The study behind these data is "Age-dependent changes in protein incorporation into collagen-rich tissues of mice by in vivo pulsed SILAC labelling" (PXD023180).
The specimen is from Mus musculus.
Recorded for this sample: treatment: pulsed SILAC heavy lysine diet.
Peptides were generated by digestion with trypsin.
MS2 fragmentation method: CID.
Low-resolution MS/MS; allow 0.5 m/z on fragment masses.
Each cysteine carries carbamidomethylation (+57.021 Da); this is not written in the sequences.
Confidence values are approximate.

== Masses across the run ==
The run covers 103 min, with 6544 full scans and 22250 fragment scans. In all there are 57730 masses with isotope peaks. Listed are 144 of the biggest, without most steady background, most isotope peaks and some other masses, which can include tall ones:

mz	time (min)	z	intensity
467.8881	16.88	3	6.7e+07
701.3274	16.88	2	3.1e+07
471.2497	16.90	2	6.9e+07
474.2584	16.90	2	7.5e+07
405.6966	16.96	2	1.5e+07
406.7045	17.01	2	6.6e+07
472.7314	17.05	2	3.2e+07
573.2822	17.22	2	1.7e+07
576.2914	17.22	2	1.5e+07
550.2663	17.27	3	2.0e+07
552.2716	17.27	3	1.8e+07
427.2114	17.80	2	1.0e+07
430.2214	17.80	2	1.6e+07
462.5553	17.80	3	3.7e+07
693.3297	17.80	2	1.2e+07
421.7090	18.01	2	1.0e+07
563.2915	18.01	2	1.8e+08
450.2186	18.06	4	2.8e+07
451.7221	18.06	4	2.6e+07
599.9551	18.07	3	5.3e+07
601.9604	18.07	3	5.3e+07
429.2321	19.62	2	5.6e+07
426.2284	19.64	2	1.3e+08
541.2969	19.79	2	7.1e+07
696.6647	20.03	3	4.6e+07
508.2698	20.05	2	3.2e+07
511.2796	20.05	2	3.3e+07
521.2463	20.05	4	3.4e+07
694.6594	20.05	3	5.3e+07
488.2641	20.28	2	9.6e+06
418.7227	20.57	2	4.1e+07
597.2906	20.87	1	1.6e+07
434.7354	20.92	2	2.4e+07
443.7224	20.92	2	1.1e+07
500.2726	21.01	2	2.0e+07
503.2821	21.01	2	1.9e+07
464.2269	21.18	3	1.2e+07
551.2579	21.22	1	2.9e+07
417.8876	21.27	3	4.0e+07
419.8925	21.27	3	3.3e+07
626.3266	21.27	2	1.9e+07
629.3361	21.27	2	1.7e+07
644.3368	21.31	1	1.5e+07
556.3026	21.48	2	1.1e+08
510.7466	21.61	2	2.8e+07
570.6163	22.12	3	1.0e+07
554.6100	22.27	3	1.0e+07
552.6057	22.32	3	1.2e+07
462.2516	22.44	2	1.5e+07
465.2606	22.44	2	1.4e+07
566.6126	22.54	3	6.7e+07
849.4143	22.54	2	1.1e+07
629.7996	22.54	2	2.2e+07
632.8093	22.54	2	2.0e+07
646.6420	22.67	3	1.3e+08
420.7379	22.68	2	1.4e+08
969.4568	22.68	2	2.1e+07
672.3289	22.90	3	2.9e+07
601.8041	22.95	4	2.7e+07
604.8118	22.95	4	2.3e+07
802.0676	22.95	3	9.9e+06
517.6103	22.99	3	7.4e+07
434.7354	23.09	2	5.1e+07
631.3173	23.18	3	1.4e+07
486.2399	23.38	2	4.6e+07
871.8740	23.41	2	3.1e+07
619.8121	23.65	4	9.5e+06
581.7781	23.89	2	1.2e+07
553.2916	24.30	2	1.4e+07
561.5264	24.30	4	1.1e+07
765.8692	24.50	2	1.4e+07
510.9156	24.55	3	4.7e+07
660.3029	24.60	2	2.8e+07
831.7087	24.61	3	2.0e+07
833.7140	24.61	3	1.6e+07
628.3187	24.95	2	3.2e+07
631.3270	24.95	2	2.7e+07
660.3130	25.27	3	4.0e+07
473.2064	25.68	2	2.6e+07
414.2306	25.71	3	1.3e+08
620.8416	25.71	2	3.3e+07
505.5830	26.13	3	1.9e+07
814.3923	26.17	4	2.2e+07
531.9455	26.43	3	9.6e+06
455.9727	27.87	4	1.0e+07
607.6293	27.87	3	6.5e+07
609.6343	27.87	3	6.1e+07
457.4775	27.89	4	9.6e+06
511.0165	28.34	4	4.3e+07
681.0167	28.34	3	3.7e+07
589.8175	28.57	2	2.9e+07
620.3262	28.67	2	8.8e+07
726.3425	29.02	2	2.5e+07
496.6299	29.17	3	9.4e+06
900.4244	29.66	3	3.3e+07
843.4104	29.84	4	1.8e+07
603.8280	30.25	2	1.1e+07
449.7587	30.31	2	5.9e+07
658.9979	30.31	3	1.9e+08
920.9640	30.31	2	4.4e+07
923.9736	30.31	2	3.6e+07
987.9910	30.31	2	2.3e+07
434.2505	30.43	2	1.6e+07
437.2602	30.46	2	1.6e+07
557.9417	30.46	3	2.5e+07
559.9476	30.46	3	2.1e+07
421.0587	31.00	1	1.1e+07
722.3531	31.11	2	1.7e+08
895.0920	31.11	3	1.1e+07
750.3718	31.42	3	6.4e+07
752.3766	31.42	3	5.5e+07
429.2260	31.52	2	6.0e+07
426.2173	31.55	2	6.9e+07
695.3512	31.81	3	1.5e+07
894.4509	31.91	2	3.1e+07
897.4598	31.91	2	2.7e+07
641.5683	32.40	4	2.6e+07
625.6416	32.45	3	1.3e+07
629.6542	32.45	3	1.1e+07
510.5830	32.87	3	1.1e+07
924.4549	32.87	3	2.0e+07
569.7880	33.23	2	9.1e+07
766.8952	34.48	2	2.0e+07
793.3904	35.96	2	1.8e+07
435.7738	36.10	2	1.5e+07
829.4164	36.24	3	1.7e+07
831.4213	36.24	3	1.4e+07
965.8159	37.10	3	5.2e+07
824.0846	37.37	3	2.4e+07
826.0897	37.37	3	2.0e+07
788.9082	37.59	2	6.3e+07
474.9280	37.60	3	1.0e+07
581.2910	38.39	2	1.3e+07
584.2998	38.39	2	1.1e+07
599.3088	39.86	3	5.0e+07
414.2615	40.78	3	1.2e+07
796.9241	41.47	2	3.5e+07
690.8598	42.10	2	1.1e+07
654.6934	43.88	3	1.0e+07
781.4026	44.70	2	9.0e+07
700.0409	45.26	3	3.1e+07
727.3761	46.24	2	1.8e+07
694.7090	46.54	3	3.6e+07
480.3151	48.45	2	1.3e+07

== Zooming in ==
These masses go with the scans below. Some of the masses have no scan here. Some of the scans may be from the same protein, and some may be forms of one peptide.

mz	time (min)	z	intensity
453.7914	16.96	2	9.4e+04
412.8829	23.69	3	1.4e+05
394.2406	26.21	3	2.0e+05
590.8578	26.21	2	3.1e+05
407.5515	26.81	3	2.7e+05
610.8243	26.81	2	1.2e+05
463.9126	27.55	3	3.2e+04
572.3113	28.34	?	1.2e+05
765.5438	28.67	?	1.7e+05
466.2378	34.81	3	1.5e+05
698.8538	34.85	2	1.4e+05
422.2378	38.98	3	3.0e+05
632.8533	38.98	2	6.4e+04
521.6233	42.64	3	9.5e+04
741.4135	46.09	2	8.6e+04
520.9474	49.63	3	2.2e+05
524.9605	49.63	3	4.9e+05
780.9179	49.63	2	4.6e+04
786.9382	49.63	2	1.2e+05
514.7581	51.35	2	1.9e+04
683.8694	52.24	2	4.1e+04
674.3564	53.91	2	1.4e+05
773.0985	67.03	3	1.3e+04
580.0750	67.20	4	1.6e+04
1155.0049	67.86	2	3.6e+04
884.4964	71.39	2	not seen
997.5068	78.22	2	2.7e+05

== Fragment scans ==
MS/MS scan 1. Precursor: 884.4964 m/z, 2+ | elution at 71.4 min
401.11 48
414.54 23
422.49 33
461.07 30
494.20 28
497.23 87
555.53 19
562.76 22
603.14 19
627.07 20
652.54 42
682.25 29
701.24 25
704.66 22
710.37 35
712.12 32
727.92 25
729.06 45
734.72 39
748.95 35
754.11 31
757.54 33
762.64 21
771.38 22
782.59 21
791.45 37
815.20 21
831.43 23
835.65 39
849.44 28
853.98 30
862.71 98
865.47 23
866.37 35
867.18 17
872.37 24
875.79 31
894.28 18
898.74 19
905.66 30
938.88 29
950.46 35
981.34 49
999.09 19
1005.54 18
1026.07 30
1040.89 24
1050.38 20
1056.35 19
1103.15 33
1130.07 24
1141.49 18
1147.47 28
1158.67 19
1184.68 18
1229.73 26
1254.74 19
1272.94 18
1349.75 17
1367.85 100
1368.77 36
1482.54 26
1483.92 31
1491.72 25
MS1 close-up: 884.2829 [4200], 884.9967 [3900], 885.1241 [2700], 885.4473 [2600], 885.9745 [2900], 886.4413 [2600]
Peak labels:
- 401.11: b4
- 497.23: y5
- 627.07: b6 or y12-H2O^2
- 710.37: b7-H2O
- 757.54: y7
- 875.79: precursor-H2O^2
- 1141.49: y11
- 1158.67: b11
- 1349.75: y13-H2O
- 1367.85: y13
- 1368.77: y13 13C
Ranking:
  ATIDPETGLLFLSLSK[Label:13C(6)]G (99%)

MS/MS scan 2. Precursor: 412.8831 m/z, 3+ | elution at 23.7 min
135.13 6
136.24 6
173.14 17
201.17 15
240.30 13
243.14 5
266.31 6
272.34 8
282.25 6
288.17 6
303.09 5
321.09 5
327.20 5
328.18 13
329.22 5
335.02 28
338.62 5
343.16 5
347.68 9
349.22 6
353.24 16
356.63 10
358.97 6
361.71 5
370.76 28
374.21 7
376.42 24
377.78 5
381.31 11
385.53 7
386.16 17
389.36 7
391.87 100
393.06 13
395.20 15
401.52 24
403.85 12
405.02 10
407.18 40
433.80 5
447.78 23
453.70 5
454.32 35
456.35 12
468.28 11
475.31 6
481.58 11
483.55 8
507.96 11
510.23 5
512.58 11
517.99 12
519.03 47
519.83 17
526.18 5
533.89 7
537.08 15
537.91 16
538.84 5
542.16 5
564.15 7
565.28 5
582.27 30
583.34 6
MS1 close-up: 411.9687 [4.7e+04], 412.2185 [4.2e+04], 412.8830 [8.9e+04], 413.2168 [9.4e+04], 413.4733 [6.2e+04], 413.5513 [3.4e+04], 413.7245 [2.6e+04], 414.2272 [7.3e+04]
Peak labels:
- 240.30: y2
- 328.18: b5^2
- 353.24: y3
- 391.87: b6^2
- 395.20: b3-H2O
- 407.18: precursor-H2O^3
- 454.32: y4
- 481.58: y8^2
- 526.18: b4
- 582.27: y5
- 583.34: y5 13C
Ranking:
  M[Oxidation]QHLEQTLSK[Label:13C(6)] (95%)

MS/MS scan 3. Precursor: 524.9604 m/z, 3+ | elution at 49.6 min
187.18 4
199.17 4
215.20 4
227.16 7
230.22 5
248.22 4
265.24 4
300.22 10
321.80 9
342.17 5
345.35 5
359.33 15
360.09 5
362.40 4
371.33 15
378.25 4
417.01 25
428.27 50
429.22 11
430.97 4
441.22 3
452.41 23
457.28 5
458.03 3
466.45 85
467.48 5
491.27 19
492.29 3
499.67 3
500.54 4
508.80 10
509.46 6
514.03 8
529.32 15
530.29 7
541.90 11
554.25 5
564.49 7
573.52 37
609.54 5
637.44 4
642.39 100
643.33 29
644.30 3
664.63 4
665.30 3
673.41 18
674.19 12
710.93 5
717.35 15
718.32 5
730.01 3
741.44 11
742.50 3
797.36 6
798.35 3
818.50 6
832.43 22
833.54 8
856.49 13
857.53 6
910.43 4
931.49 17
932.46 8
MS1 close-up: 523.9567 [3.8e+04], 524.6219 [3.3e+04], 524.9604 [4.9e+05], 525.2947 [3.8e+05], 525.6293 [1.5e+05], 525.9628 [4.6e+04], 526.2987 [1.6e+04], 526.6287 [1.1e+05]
Peak labels:
- 230.22: b2-H2O
- 248.22: b2
- 300.22: y2
- 321.80: y6^2
- 359.33: b7^2
- 371.33: y3 or y7^2
- 417.01: b8^2
- 428.27: y4
- 429.22: y4 13C
- 466.45: b9^2
- 491.27: b5
- 492.29: b5 13C
- 514.03: b10-H2O^2
- 529.32: y5
- 541.90: y10^2
- 573.52: b11^2
- 637.44: b13^2
- 642.39: y6
- 643.33: y6 13C
- 710.93: b14^2
- 717.35: b7
- 718.32: b7 13C
- 741.44: y7
- 742.50: y7 13C
- 832.43: b8
- 833.54: b8 13C
- 856.49: y8
- 857.53: y8 13C
- 931.49: b9
- 932.46: b9 13C
Ranking:
  LK[Label:13C(6)]GADPEDVITGAFK[Label:13C(6)] (99%)

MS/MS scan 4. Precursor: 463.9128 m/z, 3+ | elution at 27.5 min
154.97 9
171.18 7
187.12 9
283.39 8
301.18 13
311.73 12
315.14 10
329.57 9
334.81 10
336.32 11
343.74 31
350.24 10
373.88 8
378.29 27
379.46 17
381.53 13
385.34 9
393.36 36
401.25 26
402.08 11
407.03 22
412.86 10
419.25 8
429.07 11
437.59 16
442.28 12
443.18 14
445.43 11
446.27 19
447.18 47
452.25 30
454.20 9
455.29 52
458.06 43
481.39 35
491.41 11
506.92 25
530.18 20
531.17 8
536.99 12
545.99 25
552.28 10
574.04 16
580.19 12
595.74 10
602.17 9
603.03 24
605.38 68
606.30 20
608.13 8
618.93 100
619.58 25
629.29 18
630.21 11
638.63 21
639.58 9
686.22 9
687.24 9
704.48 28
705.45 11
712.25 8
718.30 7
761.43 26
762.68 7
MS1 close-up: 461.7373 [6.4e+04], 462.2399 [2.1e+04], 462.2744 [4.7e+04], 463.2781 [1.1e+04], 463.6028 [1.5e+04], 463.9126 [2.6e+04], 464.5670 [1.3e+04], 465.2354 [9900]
Peak labels:
- 315.14: b6^2
- 334.81: b7-H2O^2
- 343.74: b7^2
- 378.29: y3
- 381.53: y7^2
- 393.36: b8^2
- 458.06: precursor-H2O^3
- 491.41: y4
- 506.92: b10^2
- 530.18: b5
- 531.17: b5 13C
- 605.38: y5
- 606.30: y5 13C
- 619.58: b12^2
- 629.29: b6
- 686.22: b7
- 704.48: y6
- 705.45: y6 13C
- 761.43: y7
Ranking:
  AHSSM[Oxidation]VGVNLPQK[Label:13C(6)] (90%)
  AH[Oxidation]SSMVGVNLPQK[Label:13C(6)] (5%)
The site of the modification is ambiguous.

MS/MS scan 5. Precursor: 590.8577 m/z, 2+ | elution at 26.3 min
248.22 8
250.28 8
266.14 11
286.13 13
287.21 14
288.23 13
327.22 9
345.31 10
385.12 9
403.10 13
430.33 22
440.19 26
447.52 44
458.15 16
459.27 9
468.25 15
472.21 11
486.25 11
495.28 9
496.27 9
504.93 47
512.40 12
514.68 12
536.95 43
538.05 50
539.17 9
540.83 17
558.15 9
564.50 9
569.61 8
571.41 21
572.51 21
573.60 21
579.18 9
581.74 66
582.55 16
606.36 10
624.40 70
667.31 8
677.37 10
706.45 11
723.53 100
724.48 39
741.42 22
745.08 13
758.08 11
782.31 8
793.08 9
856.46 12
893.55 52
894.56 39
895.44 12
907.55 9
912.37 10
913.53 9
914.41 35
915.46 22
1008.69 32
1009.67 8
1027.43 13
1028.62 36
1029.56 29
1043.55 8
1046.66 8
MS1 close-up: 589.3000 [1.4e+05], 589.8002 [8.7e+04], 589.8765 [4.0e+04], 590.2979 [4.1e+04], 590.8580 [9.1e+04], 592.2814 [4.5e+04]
Peak labels:
- 287.21: y2
- 327.22: b4-H2O
- 345.31: b4
- 440.19: b5-H2O
- 447.52: y8^2
- 458.15: b5
- 504.93: y9^2
- 581.74: precursor-H2O^2
- 624.40: y5
- 706.45: y6-NH3
- 723.53: y6
- 724.48: y6 13C
- 893.55: y8
- 1008.69: y9
- 1009.67: y9 13C
- 1028.62: b10
- 1029.56: b10 13C
Ranking:
  TADGIVSHLK[Label:13C(6)]K[Label:13C(6)] (99%)

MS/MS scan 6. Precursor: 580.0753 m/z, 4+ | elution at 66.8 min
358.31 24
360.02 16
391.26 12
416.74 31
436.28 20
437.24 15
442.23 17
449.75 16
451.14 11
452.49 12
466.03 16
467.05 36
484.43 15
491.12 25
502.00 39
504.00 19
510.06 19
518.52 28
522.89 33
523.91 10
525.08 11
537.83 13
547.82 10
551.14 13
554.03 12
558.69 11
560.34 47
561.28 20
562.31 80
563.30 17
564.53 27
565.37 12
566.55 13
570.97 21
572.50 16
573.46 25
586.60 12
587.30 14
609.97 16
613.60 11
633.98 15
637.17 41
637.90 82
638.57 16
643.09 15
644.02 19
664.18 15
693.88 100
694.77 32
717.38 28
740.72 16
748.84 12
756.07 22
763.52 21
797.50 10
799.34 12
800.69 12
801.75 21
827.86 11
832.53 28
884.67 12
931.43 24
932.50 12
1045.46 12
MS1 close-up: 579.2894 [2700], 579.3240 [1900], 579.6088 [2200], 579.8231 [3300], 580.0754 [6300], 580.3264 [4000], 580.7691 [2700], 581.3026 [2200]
Compared with scan 3, this peptide measures about 744.41 Da heavier. Recurring here: that scan's b7, b8, b8^2, b9 and b11^2. Moved by the same mass, divided by the ion's charge: that scan's y6^2 to 693.88 (y13^2 here).
Peak labels:
- 358.31: b4-H2O
- 416.74: b8^2
- 436.28: y4
- 522.89: b10^2 or y9^2
- 551.14: y5
- 573.46: b11^2
- 637.17: b13^2 or y12^2
- 664.18: y6
- 693.88: y13^2
- 717.38: b7
- 763.52: y7
- 832.53: b8
- 931.43: b9
- 932.50: b9 13C
Ranking:
  LK[Label:13C(6)]GADPEDVITGAFK[Label:13C(6)]VLDPEGK[Label:13C(6)] (99%)

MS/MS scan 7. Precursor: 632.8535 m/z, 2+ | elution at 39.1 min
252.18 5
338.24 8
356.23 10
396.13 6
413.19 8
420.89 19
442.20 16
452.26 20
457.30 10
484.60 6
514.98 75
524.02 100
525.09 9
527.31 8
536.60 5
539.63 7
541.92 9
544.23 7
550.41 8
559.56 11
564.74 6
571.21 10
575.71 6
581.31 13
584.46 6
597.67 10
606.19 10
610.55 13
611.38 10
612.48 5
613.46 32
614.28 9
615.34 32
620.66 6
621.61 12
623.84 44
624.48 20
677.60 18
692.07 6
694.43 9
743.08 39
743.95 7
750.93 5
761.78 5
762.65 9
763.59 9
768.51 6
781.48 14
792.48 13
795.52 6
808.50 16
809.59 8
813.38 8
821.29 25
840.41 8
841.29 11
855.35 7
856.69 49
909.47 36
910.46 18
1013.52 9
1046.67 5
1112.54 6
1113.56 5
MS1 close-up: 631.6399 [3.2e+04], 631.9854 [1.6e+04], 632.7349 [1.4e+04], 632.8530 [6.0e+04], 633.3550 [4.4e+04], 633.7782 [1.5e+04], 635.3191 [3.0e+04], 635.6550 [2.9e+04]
Peak labels:
- 252.18: y2
- 338.24: b3-H2O
- 356.23: b3
- 452.26: y4
- 457.30: b4
- 514.98: y9-H2O^2
- 524.02: y9^2
- 559.56: y10^2
- 571.21: b5
- 581.31: y5
- 623.84: precursor-H2O^2
- 694.43: y6
- 808.50: y7
- 809.59: y7 13C
- 813.38: b7
- 909.47: y8
- 910.46: y8 13C
- 1013.52: b9
- 1046.67: y9
- 1112.54: b10
- 1113.56: b10 13C
Ranking:
  FAHTNIESLVK[Label:13C(6)] (99%)

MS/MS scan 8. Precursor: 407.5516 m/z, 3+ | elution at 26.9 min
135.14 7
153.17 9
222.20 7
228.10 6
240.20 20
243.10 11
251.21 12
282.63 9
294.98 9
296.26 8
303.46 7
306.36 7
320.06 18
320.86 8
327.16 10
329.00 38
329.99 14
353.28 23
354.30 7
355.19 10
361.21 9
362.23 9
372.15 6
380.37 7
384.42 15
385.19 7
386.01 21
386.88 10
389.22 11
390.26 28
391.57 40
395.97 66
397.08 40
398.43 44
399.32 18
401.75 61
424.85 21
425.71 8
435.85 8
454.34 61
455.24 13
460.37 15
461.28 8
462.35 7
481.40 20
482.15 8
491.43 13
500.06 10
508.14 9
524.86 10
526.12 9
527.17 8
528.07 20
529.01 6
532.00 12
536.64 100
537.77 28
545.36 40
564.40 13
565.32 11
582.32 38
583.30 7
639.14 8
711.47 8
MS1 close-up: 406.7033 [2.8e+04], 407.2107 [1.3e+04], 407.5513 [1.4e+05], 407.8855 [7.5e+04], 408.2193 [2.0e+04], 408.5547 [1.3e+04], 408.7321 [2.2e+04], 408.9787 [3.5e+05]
Compared with scan 2, this peptide measures about 15.99 Da lighter. Shared peaks include that scan's y2, y3, y4, y5 and y8^2.
Peak labels:
- 135.14: y1-H2O
- 153.17: y1
- 222.20: y2-H2O
- 240.20: y2
- 243.10: b2-NH3
- 353.28: y3
- 354.30: y3 13C
- 384.42: b6^2
- 401.75: precursor-H2O^3
- 454.34: y4
- 455.24: y4 13C
- 481.40: y8^2
- 491.43: b8^2
- 545.36: y9^2
- 582.32: y5
- 583.30: y5 13C
- 711.47: y6
Ranking:
  MQHLEQTLSK[Label:13C(6)] (99%)

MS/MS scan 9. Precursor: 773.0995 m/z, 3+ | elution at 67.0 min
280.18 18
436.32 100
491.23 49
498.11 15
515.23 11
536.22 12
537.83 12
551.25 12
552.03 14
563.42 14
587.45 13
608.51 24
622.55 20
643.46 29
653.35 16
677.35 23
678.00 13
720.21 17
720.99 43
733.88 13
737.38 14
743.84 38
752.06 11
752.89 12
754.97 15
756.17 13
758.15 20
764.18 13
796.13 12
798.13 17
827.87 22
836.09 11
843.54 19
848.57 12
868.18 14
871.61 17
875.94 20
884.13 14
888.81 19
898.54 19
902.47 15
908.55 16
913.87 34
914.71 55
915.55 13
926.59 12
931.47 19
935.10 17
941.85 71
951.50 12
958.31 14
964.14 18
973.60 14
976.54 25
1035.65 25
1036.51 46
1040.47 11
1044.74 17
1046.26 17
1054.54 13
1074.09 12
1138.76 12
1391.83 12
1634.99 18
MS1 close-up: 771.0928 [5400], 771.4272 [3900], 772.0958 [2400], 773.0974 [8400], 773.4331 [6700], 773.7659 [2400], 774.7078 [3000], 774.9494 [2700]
The same neutral mass as scan 6, in a different charge state and at about the same time. Shared peaks include that scan's b9, y4 and y5.
Peak labels:
- 436.32: y4
- 491.23: b5
- 551.25: y5
- 743.84: y14^2
- 827.87: b16^2
- 884.13: b17^2
- 913.87: y17^2
- 931.47: b9
- 941.85: b18^2
- 1035.65: y20^2
- 1044.74: y9 or b10
- 1054.54: b20^2
- 1074.09: b21-H2O^2
Ranking:
  LK[Label:13C(6)]GADPEDVITGAFK[Label:13C(6)]VLDPEGK[Label:13C(6)] (90%)

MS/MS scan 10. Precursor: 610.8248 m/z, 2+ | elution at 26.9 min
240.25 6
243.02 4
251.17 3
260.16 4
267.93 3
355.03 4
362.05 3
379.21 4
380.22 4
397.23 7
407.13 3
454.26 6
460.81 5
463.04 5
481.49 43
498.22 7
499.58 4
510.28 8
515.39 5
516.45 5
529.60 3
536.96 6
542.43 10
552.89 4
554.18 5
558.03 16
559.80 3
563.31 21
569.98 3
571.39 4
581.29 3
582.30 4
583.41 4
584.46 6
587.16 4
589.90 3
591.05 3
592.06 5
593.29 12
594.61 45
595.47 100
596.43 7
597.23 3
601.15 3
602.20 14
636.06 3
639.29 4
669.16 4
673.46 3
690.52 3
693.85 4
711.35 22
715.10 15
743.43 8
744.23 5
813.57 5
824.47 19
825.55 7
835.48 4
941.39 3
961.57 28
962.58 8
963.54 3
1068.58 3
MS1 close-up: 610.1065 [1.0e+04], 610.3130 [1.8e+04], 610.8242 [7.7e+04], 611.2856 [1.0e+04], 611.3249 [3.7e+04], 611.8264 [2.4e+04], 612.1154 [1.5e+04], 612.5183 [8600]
Same neutral mass as scan 8, in a different charge state and at about the same time. The peaks in common include that scan's y2, y4, y5, y6 and y8^2.
Peak labels:
- 240.25: y2
- 243.02: b2-NH3
- 260.16: b2
- 379.21: b3-H2O
- 397.23: b3
- 454.26: y4
- 481.49: y8^2
- 510.28: b4
- 582.30: y5
- 639.29: b5
- 711.35: y6
- 824.47: y7
- 825.55: y7 13C
- 961.57: y8
- 962.58: y8 13C
- 1068.58: b9
Ranking:
  MQHLEQTLSK[Label:13C(6)] (99%)

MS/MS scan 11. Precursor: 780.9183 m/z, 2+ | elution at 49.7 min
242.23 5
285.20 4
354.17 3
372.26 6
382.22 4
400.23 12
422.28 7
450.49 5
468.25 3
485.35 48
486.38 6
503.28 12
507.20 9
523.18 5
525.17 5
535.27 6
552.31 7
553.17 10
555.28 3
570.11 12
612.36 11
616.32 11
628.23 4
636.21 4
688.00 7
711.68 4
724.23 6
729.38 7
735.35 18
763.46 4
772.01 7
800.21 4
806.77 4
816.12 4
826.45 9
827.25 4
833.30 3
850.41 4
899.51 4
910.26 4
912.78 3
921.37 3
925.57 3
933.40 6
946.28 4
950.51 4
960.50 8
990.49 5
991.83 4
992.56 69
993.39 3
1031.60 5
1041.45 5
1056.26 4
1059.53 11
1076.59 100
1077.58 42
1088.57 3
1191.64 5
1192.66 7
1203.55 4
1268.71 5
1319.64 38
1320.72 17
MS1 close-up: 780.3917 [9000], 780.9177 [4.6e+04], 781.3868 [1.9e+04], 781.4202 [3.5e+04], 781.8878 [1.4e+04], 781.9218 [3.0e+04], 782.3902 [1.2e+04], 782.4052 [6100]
Peak labels:
- 242.23: b2
- 422.28: y4
- 468.25: b5-NH3
- 485.35: b5
- 486.38: b5 13C
- 523.18: y5
- 735.35: y7
- 772.01: precursor-H2O^2
- 826.45: b8
- 827.25: b8 13C
- 850.41: y8
- 925.57: b9
- 1059.53: y10-NH3
- 1076.59: y10
- 1077.58: y10 13C
- 1191.64: y11
- 1319.64: y13
- 1320.72: y13 13C
Ranking:
  LKGADPEDVITGAFK (99%)

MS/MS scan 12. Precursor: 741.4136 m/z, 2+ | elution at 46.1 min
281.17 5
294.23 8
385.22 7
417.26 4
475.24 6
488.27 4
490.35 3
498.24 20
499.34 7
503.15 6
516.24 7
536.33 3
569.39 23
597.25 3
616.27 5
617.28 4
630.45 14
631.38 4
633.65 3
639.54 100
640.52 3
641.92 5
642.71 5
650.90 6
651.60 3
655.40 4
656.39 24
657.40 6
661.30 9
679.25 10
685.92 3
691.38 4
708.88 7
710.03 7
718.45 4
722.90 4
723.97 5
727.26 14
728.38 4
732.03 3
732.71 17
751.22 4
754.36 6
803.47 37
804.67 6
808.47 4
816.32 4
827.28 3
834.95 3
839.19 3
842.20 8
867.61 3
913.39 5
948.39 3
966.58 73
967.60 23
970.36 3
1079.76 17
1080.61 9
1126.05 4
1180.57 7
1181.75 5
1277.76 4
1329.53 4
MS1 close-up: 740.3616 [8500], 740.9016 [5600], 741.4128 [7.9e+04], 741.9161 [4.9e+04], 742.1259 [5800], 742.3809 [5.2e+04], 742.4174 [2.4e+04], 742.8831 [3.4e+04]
Peak labels:
- 385.22: b4-H2O
- 488.27: a5
- 498.24: b5-H2O
- 499.34: b5-H2O 13C
- 516.24: b5
- 569.39: y5
- 630.45: y11-H2O^2
- 639.54: y11^2
- 656.39: y6
- 657.40: y6 13C
- 661.30: b6-H2O
- 679.25: b6
- 732.71: precursor-H2O^2
- 803.47: y7
- 804.67: y7 13C
- 808.47: b7-H2O
- 913.39: b8
- 966.58: y8
- 967.60: y8 13C
- 1079.76: y9
- 1080.61: y9 13C
- 1180.57: y10
- 1181.75: y10 13C
- 1277.76: y11
- 1329.53: b12
Ranking:
  GFPTIYFSPANK[Label:13C(6)]K[Label:13C(6)] (99%)

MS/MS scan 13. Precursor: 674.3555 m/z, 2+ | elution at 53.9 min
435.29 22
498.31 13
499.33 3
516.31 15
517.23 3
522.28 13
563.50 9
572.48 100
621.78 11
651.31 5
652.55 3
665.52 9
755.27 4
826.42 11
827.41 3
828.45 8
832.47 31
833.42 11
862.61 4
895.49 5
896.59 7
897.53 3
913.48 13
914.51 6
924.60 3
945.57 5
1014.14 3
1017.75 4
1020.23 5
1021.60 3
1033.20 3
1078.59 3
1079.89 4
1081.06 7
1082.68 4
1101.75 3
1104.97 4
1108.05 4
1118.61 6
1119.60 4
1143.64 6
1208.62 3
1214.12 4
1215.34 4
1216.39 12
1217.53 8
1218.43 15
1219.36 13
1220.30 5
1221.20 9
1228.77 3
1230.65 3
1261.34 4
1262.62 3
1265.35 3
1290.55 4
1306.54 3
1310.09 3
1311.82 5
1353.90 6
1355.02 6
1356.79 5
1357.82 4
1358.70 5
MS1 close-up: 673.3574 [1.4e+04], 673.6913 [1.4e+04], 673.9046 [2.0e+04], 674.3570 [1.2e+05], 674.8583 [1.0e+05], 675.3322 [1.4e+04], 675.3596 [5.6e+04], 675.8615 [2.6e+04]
Compared with scan 12, this peptide measures about 134.12 Da lighter. Recurring here: that scan's b5 and b8. Shifted by that mass: that scan's y5 to 435.29 (y4 here), y6 to 522.28 (y5 here), y8 to 832.47 (y7 here), y9 to 945.57 (y8 here), y11 to 1143.64 (y10 here).
Peak labels:
- 435.29: y4
- 498.31: b5-H2O
- 499.33: b5-H2O 13C
- 516.31: b5
- 517.23: b5 13C
- 522.28: y5
- 563.50: y10-H2O^2
- 572.48: y10^2
- 665.52: precursor-H2O^2
- 826.42: b7
- 827.41: b7 13C
- 832.47: y7
- 833.42: y7 13C
- 895.49: b8-H2O
- 913.48: b8
- 914.51: b8 13C
- 945.57: y8
- 1143.64: y10
Ranking:
  GFPTIYFSPANK[Label:13C(6)] (99%)

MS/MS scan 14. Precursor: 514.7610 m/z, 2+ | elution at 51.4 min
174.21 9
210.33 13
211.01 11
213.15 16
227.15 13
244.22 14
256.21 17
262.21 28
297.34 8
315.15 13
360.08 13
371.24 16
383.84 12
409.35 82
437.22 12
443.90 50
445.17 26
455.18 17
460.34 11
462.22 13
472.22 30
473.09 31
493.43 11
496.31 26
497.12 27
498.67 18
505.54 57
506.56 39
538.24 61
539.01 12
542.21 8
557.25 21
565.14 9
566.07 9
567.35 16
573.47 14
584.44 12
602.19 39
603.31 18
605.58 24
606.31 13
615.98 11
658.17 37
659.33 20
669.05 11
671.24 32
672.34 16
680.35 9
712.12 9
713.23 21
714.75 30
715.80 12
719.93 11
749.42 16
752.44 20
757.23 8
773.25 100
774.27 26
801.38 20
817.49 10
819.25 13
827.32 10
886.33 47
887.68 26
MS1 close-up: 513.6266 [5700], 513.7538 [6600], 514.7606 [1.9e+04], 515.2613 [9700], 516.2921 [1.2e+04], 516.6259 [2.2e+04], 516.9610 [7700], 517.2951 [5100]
Peak labels:
- 256.21: b3
- 371.24: b4
- 443.90: y7^2
- 455.18: y4-NH3
- 472.22: y4
- 505.54: precursor-H2O^2
- 557.25: b5
- 658.17: y5
- 659.33: y5 13C
- 773.25: y6
- 774.27: y6 13C
- 819.25: b7
- 886.33: y7
Ranking:
  AAIDWFDGK[Label:13C(6)] (99%)

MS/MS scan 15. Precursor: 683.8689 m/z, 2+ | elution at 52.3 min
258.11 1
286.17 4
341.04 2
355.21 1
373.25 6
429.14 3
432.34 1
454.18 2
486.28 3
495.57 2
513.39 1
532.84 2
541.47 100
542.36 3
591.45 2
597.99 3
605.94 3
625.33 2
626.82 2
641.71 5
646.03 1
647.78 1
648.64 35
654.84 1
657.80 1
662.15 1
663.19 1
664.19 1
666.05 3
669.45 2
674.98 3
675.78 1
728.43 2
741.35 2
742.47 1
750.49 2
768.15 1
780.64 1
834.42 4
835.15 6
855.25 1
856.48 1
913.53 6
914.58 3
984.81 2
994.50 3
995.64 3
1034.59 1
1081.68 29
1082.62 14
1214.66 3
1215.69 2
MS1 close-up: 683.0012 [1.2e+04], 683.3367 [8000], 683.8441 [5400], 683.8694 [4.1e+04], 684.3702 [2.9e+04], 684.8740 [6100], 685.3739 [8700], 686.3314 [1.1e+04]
Peak labels:
- 286.17: b3
- 373.25: y3
- 486.28: y4
- 541.47: y10^2
- 597.99: y11^2
- 674.98: precursor-H2O^2
- 728.43: y6
- 913.53: y8
- 914.58: y8 13C
- 994.50: b10
- 1081.68: y10
- 1082.62: y10 13C
- 1214.66: b12
- 1215.69: b12 13C
Ranking:
  DGLPAGQELLGYK[Label:13C(6)] (99%)

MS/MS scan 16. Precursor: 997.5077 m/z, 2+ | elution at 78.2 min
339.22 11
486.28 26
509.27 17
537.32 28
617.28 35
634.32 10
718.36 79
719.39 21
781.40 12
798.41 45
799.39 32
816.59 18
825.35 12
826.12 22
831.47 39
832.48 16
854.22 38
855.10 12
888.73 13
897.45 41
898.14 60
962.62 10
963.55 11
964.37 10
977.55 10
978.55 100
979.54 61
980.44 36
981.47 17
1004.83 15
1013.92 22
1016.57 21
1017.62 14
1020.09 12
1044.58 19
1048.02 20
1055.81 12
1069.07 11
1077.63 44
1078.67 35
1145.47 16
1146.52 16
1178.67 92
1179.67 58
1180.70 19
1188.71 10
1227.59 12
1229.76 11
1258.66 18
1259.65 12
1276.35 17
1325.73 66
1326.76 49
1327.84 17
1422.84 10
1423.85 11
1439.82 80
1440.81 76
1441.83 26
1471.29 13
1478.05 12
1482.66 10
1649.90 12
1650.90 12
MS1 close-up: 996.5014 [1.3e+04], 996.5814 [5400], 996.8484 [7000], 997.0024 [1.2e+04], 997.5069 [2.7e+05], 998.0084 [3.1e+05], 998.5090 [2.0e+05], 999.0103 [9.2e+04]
Peak labels:
- 339.22: y3
- 486.28: y4
- 537.32: b6-H2O
- 617.28: y5
- 718.36: y6
- 719.39: y6 13C
- 798.41: b8-H2O
- 816.59: y14-H2O^2 or b8
- 831.47: y7
- 832.48: y7 13C
- 854.22: y15^2
- 897.45: y16^2
- 978.55: y8
- 979.54: y8 13C
- 1016.57: b10
- 1017.62: b10 13C
- 1077.63: y9
- 1078.67: y9 13C
- 1146.52: b11-NH3
- 1178.67: y10
- 1179.67: y10 13C
- 1258.66: b12-H2O
- 1325.73: y11
- 1326.76: y11 13C
- 1422.84: y12-NH3
- 1439.82: y12
- 1440.81: y12 13C
- 1649.90: y14
- 1650.90: y14 13C
Ranking:
  EASGPINFTVFLTMFGEK[Label:13C(6)] (99%)

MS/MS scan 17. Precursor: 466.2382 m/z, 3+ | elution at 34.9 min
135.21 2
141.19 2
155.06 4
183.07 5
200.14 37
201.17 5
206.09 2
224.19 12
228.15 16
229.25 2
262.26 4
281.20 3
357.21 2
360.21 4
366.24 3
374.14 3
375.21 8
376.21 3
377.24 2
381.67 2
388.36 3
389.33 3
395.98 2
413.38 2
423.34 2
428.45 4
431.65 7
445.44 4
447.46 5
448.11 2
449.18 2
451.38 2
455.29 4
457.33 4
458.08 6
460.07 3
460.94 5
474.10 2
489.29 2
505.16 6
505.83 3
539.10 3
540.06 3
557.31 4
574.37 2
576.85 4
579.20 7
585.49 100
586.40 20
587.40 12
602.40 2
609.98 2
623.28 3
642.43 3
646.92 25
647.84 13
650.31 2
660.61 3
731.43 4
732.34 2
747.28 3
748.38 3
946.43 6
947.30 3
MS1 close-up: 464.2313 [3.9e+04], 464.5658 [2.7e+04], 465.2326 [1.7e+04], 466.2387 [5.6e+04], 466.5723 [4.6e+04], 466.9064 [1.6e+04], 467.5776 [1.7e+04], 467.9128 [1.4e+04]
Peak labels:
- 200.14: a2
- 224.19: y2
- 228.15: b2
- 360.21: a3
- 585.49: y10^2
- 650.31: b5
- 747.28: y7
Ranking:
  NICYVITHGDAK[Label:13C(6)] (99%)

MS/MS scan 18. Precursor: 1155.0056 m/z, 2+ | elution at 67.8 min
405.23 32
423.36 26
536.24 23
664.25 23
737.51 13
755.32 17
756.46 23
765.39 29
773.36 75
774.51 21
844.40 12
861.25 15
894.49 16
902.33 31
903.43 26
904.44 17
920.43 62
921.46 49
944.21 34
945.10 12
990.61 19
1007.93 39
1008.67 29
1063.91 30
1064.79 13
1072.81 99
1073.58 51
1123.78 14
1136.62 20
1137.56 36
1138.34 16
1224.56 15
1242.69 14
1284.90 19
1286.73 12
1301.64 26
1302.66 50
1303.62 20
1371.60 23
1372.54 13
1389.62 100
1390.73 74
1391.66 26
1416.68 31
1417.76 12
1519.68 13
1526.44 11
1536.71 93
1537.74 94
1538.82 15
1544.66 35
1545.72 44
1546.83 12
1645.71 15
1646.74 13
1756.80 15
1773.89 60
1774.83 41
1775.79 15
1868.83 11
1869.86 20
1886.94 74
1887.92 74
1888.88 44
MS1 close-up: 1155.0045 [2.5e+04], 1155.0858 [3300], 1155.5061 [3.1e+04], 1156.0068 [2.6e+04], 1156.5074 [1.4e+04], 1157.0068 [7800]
Peak labels:
- 423.36: y3
- 536.24: y4
- 664.25: y5
- 755.32: b9-H2O
- 756.46: b9-NH3
- 765.39: y6
- 773.36: b9
- 774.51: b9 13C
- 920.43: b10
- 990.61: y8-H2O or b11-NH3
- 1008.67: y8
- 1136.62: b12-H2O
- 1137.56: b12-NH3 or y9-H2O
- 1301.64: b13
- 1302.66: y10
- 1303.62: y10 13C
- 1371.60: y11-H2O
- 1372.54: y11-H2O 13C
- 1389.62: y11
- 1390.73: y11 13C
- 1416.68: b14
- 1417.76: b14 13C
- 1519.68: y12-NH3
- 1536.71: y12
- 1537.74: y12 13C
- 1544.66: b15
- 1645.71: b16
- 1646.74: b16 13C
- 1756.80: b17-NH3
- 1773.89: b17
- 1774.83: b17 13C
- 1868.83: b18-H2O
- 1869.86: b18-NH3
- 1886.94: b18
- 1887.92: b18 13C
Ranking:
  AGAEGSSNVFSM[Oxidation]FDQTQIQEF (90%)

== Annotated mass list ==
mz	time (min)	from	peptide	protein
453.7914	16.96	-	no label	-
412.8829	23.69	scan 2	M[Oxidation]QHLEQTLSK[Label:13C(6)]	Serpina1c (or a close relative)
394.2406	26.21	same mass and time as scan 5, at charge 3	TADGIVSHLK[Label:13C(6)]K[Label:13C(6)]	Pdia3
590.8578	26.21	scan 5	TADGIVSHLK[Label:13C(6)]K[Label:13C(6)]	Pdia3
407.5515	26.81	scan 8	MQHLEQTLSK[Label:13C(6)]	Serpina1c (or a close relative)
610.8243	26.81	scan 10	MQHLEQTLSK[Label:13C(6)]	Serpina1c (or a close relative)
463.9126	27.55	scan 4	AHSSM[Oxidation]VGVNLPQK[Label:13C(6)] (site uncertain)	Pgk1
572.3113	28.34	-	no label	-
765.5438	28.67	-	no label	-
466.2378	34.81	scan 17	NICYVITHGDAK[Label:13C(6)]	Myl11
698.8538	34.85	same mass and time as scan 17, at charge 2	NICYVITHGDAK[Label:13C(6)]	Myl11
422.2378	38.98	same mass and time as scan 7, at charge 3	FAHTNIESLVK[Label:13C(6)]	Pdia3
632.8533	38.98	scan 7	FAHTNIESLVK[Label:13C(6)]	Pdia3
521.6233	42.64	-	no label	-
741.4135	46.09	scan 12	GFPTIYFSPANK[Label:13C(6)]K[Label:13C(6)]	Pdia3
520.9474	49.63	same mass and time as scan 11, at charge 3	LKGADPEDVITGAFK	Myl11
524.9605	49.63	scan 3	LK[Label:13C(6)]GADPEDVITGAFK[Label:13C(6)]	Myl11
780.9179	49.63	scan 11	LKGADPEDVITGAFK	Myl11
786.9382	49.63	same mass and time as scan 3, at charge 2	LK[Label:13C(6)]GADPEDVITGAFK[Label:13C(6)]	Myl11
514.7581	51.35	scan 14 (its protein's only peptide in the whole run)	AAIDWFDGK[Label:13C(6)]	Fus (rests on one peptide)
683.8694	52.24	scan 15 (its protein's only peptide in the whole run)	DGLPAGQELLGYK[Label:13C(6)]	Dsc1 (rests on one peptide)
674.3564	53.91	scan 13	GFPTIYFSPANK[Label:13C(6)]	Pdia3
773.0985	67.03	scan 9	LK[Label:13C(6)]GADPEDVITGAFK[Label:13C(6)]VLDPEGK[Label:13C(6)]	Myl11
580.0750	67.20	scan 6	LK[Label:13C(6)]GADPEDVITGAFK[Label:13C(6)]VLDPEGK[Label:13C(6)]	Myl11
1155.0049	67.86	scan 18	AGAEGSSNVFSM[Oxidation]FDQTQIQEF	Myl11
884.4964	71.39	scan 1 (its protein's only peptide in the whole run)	ATIDPETGLLFLSLSK[Label:13C(6)]G	Eppk1 (rests on one peptide)
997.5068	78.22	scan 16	EASGPINFTVFLTMFGEK[Label:13C(6)]	Myl11

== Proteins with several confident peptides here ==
- Scans 3, 6, 9, 11, 16, 17 and 18: 5 peptides of Myosin regulatory light chain 11 (Myl11, P97457). These scans cover residues 10-30, 73-112 and 155-166 of its 169 residues.
- Scans 5, 7, 12 and 13: 4 peptides of Protein disulfide-isomerase A3 (Pdia3, P27773). These scans cover residues 120-130, 184-194 and 449-461 of its 505 residues.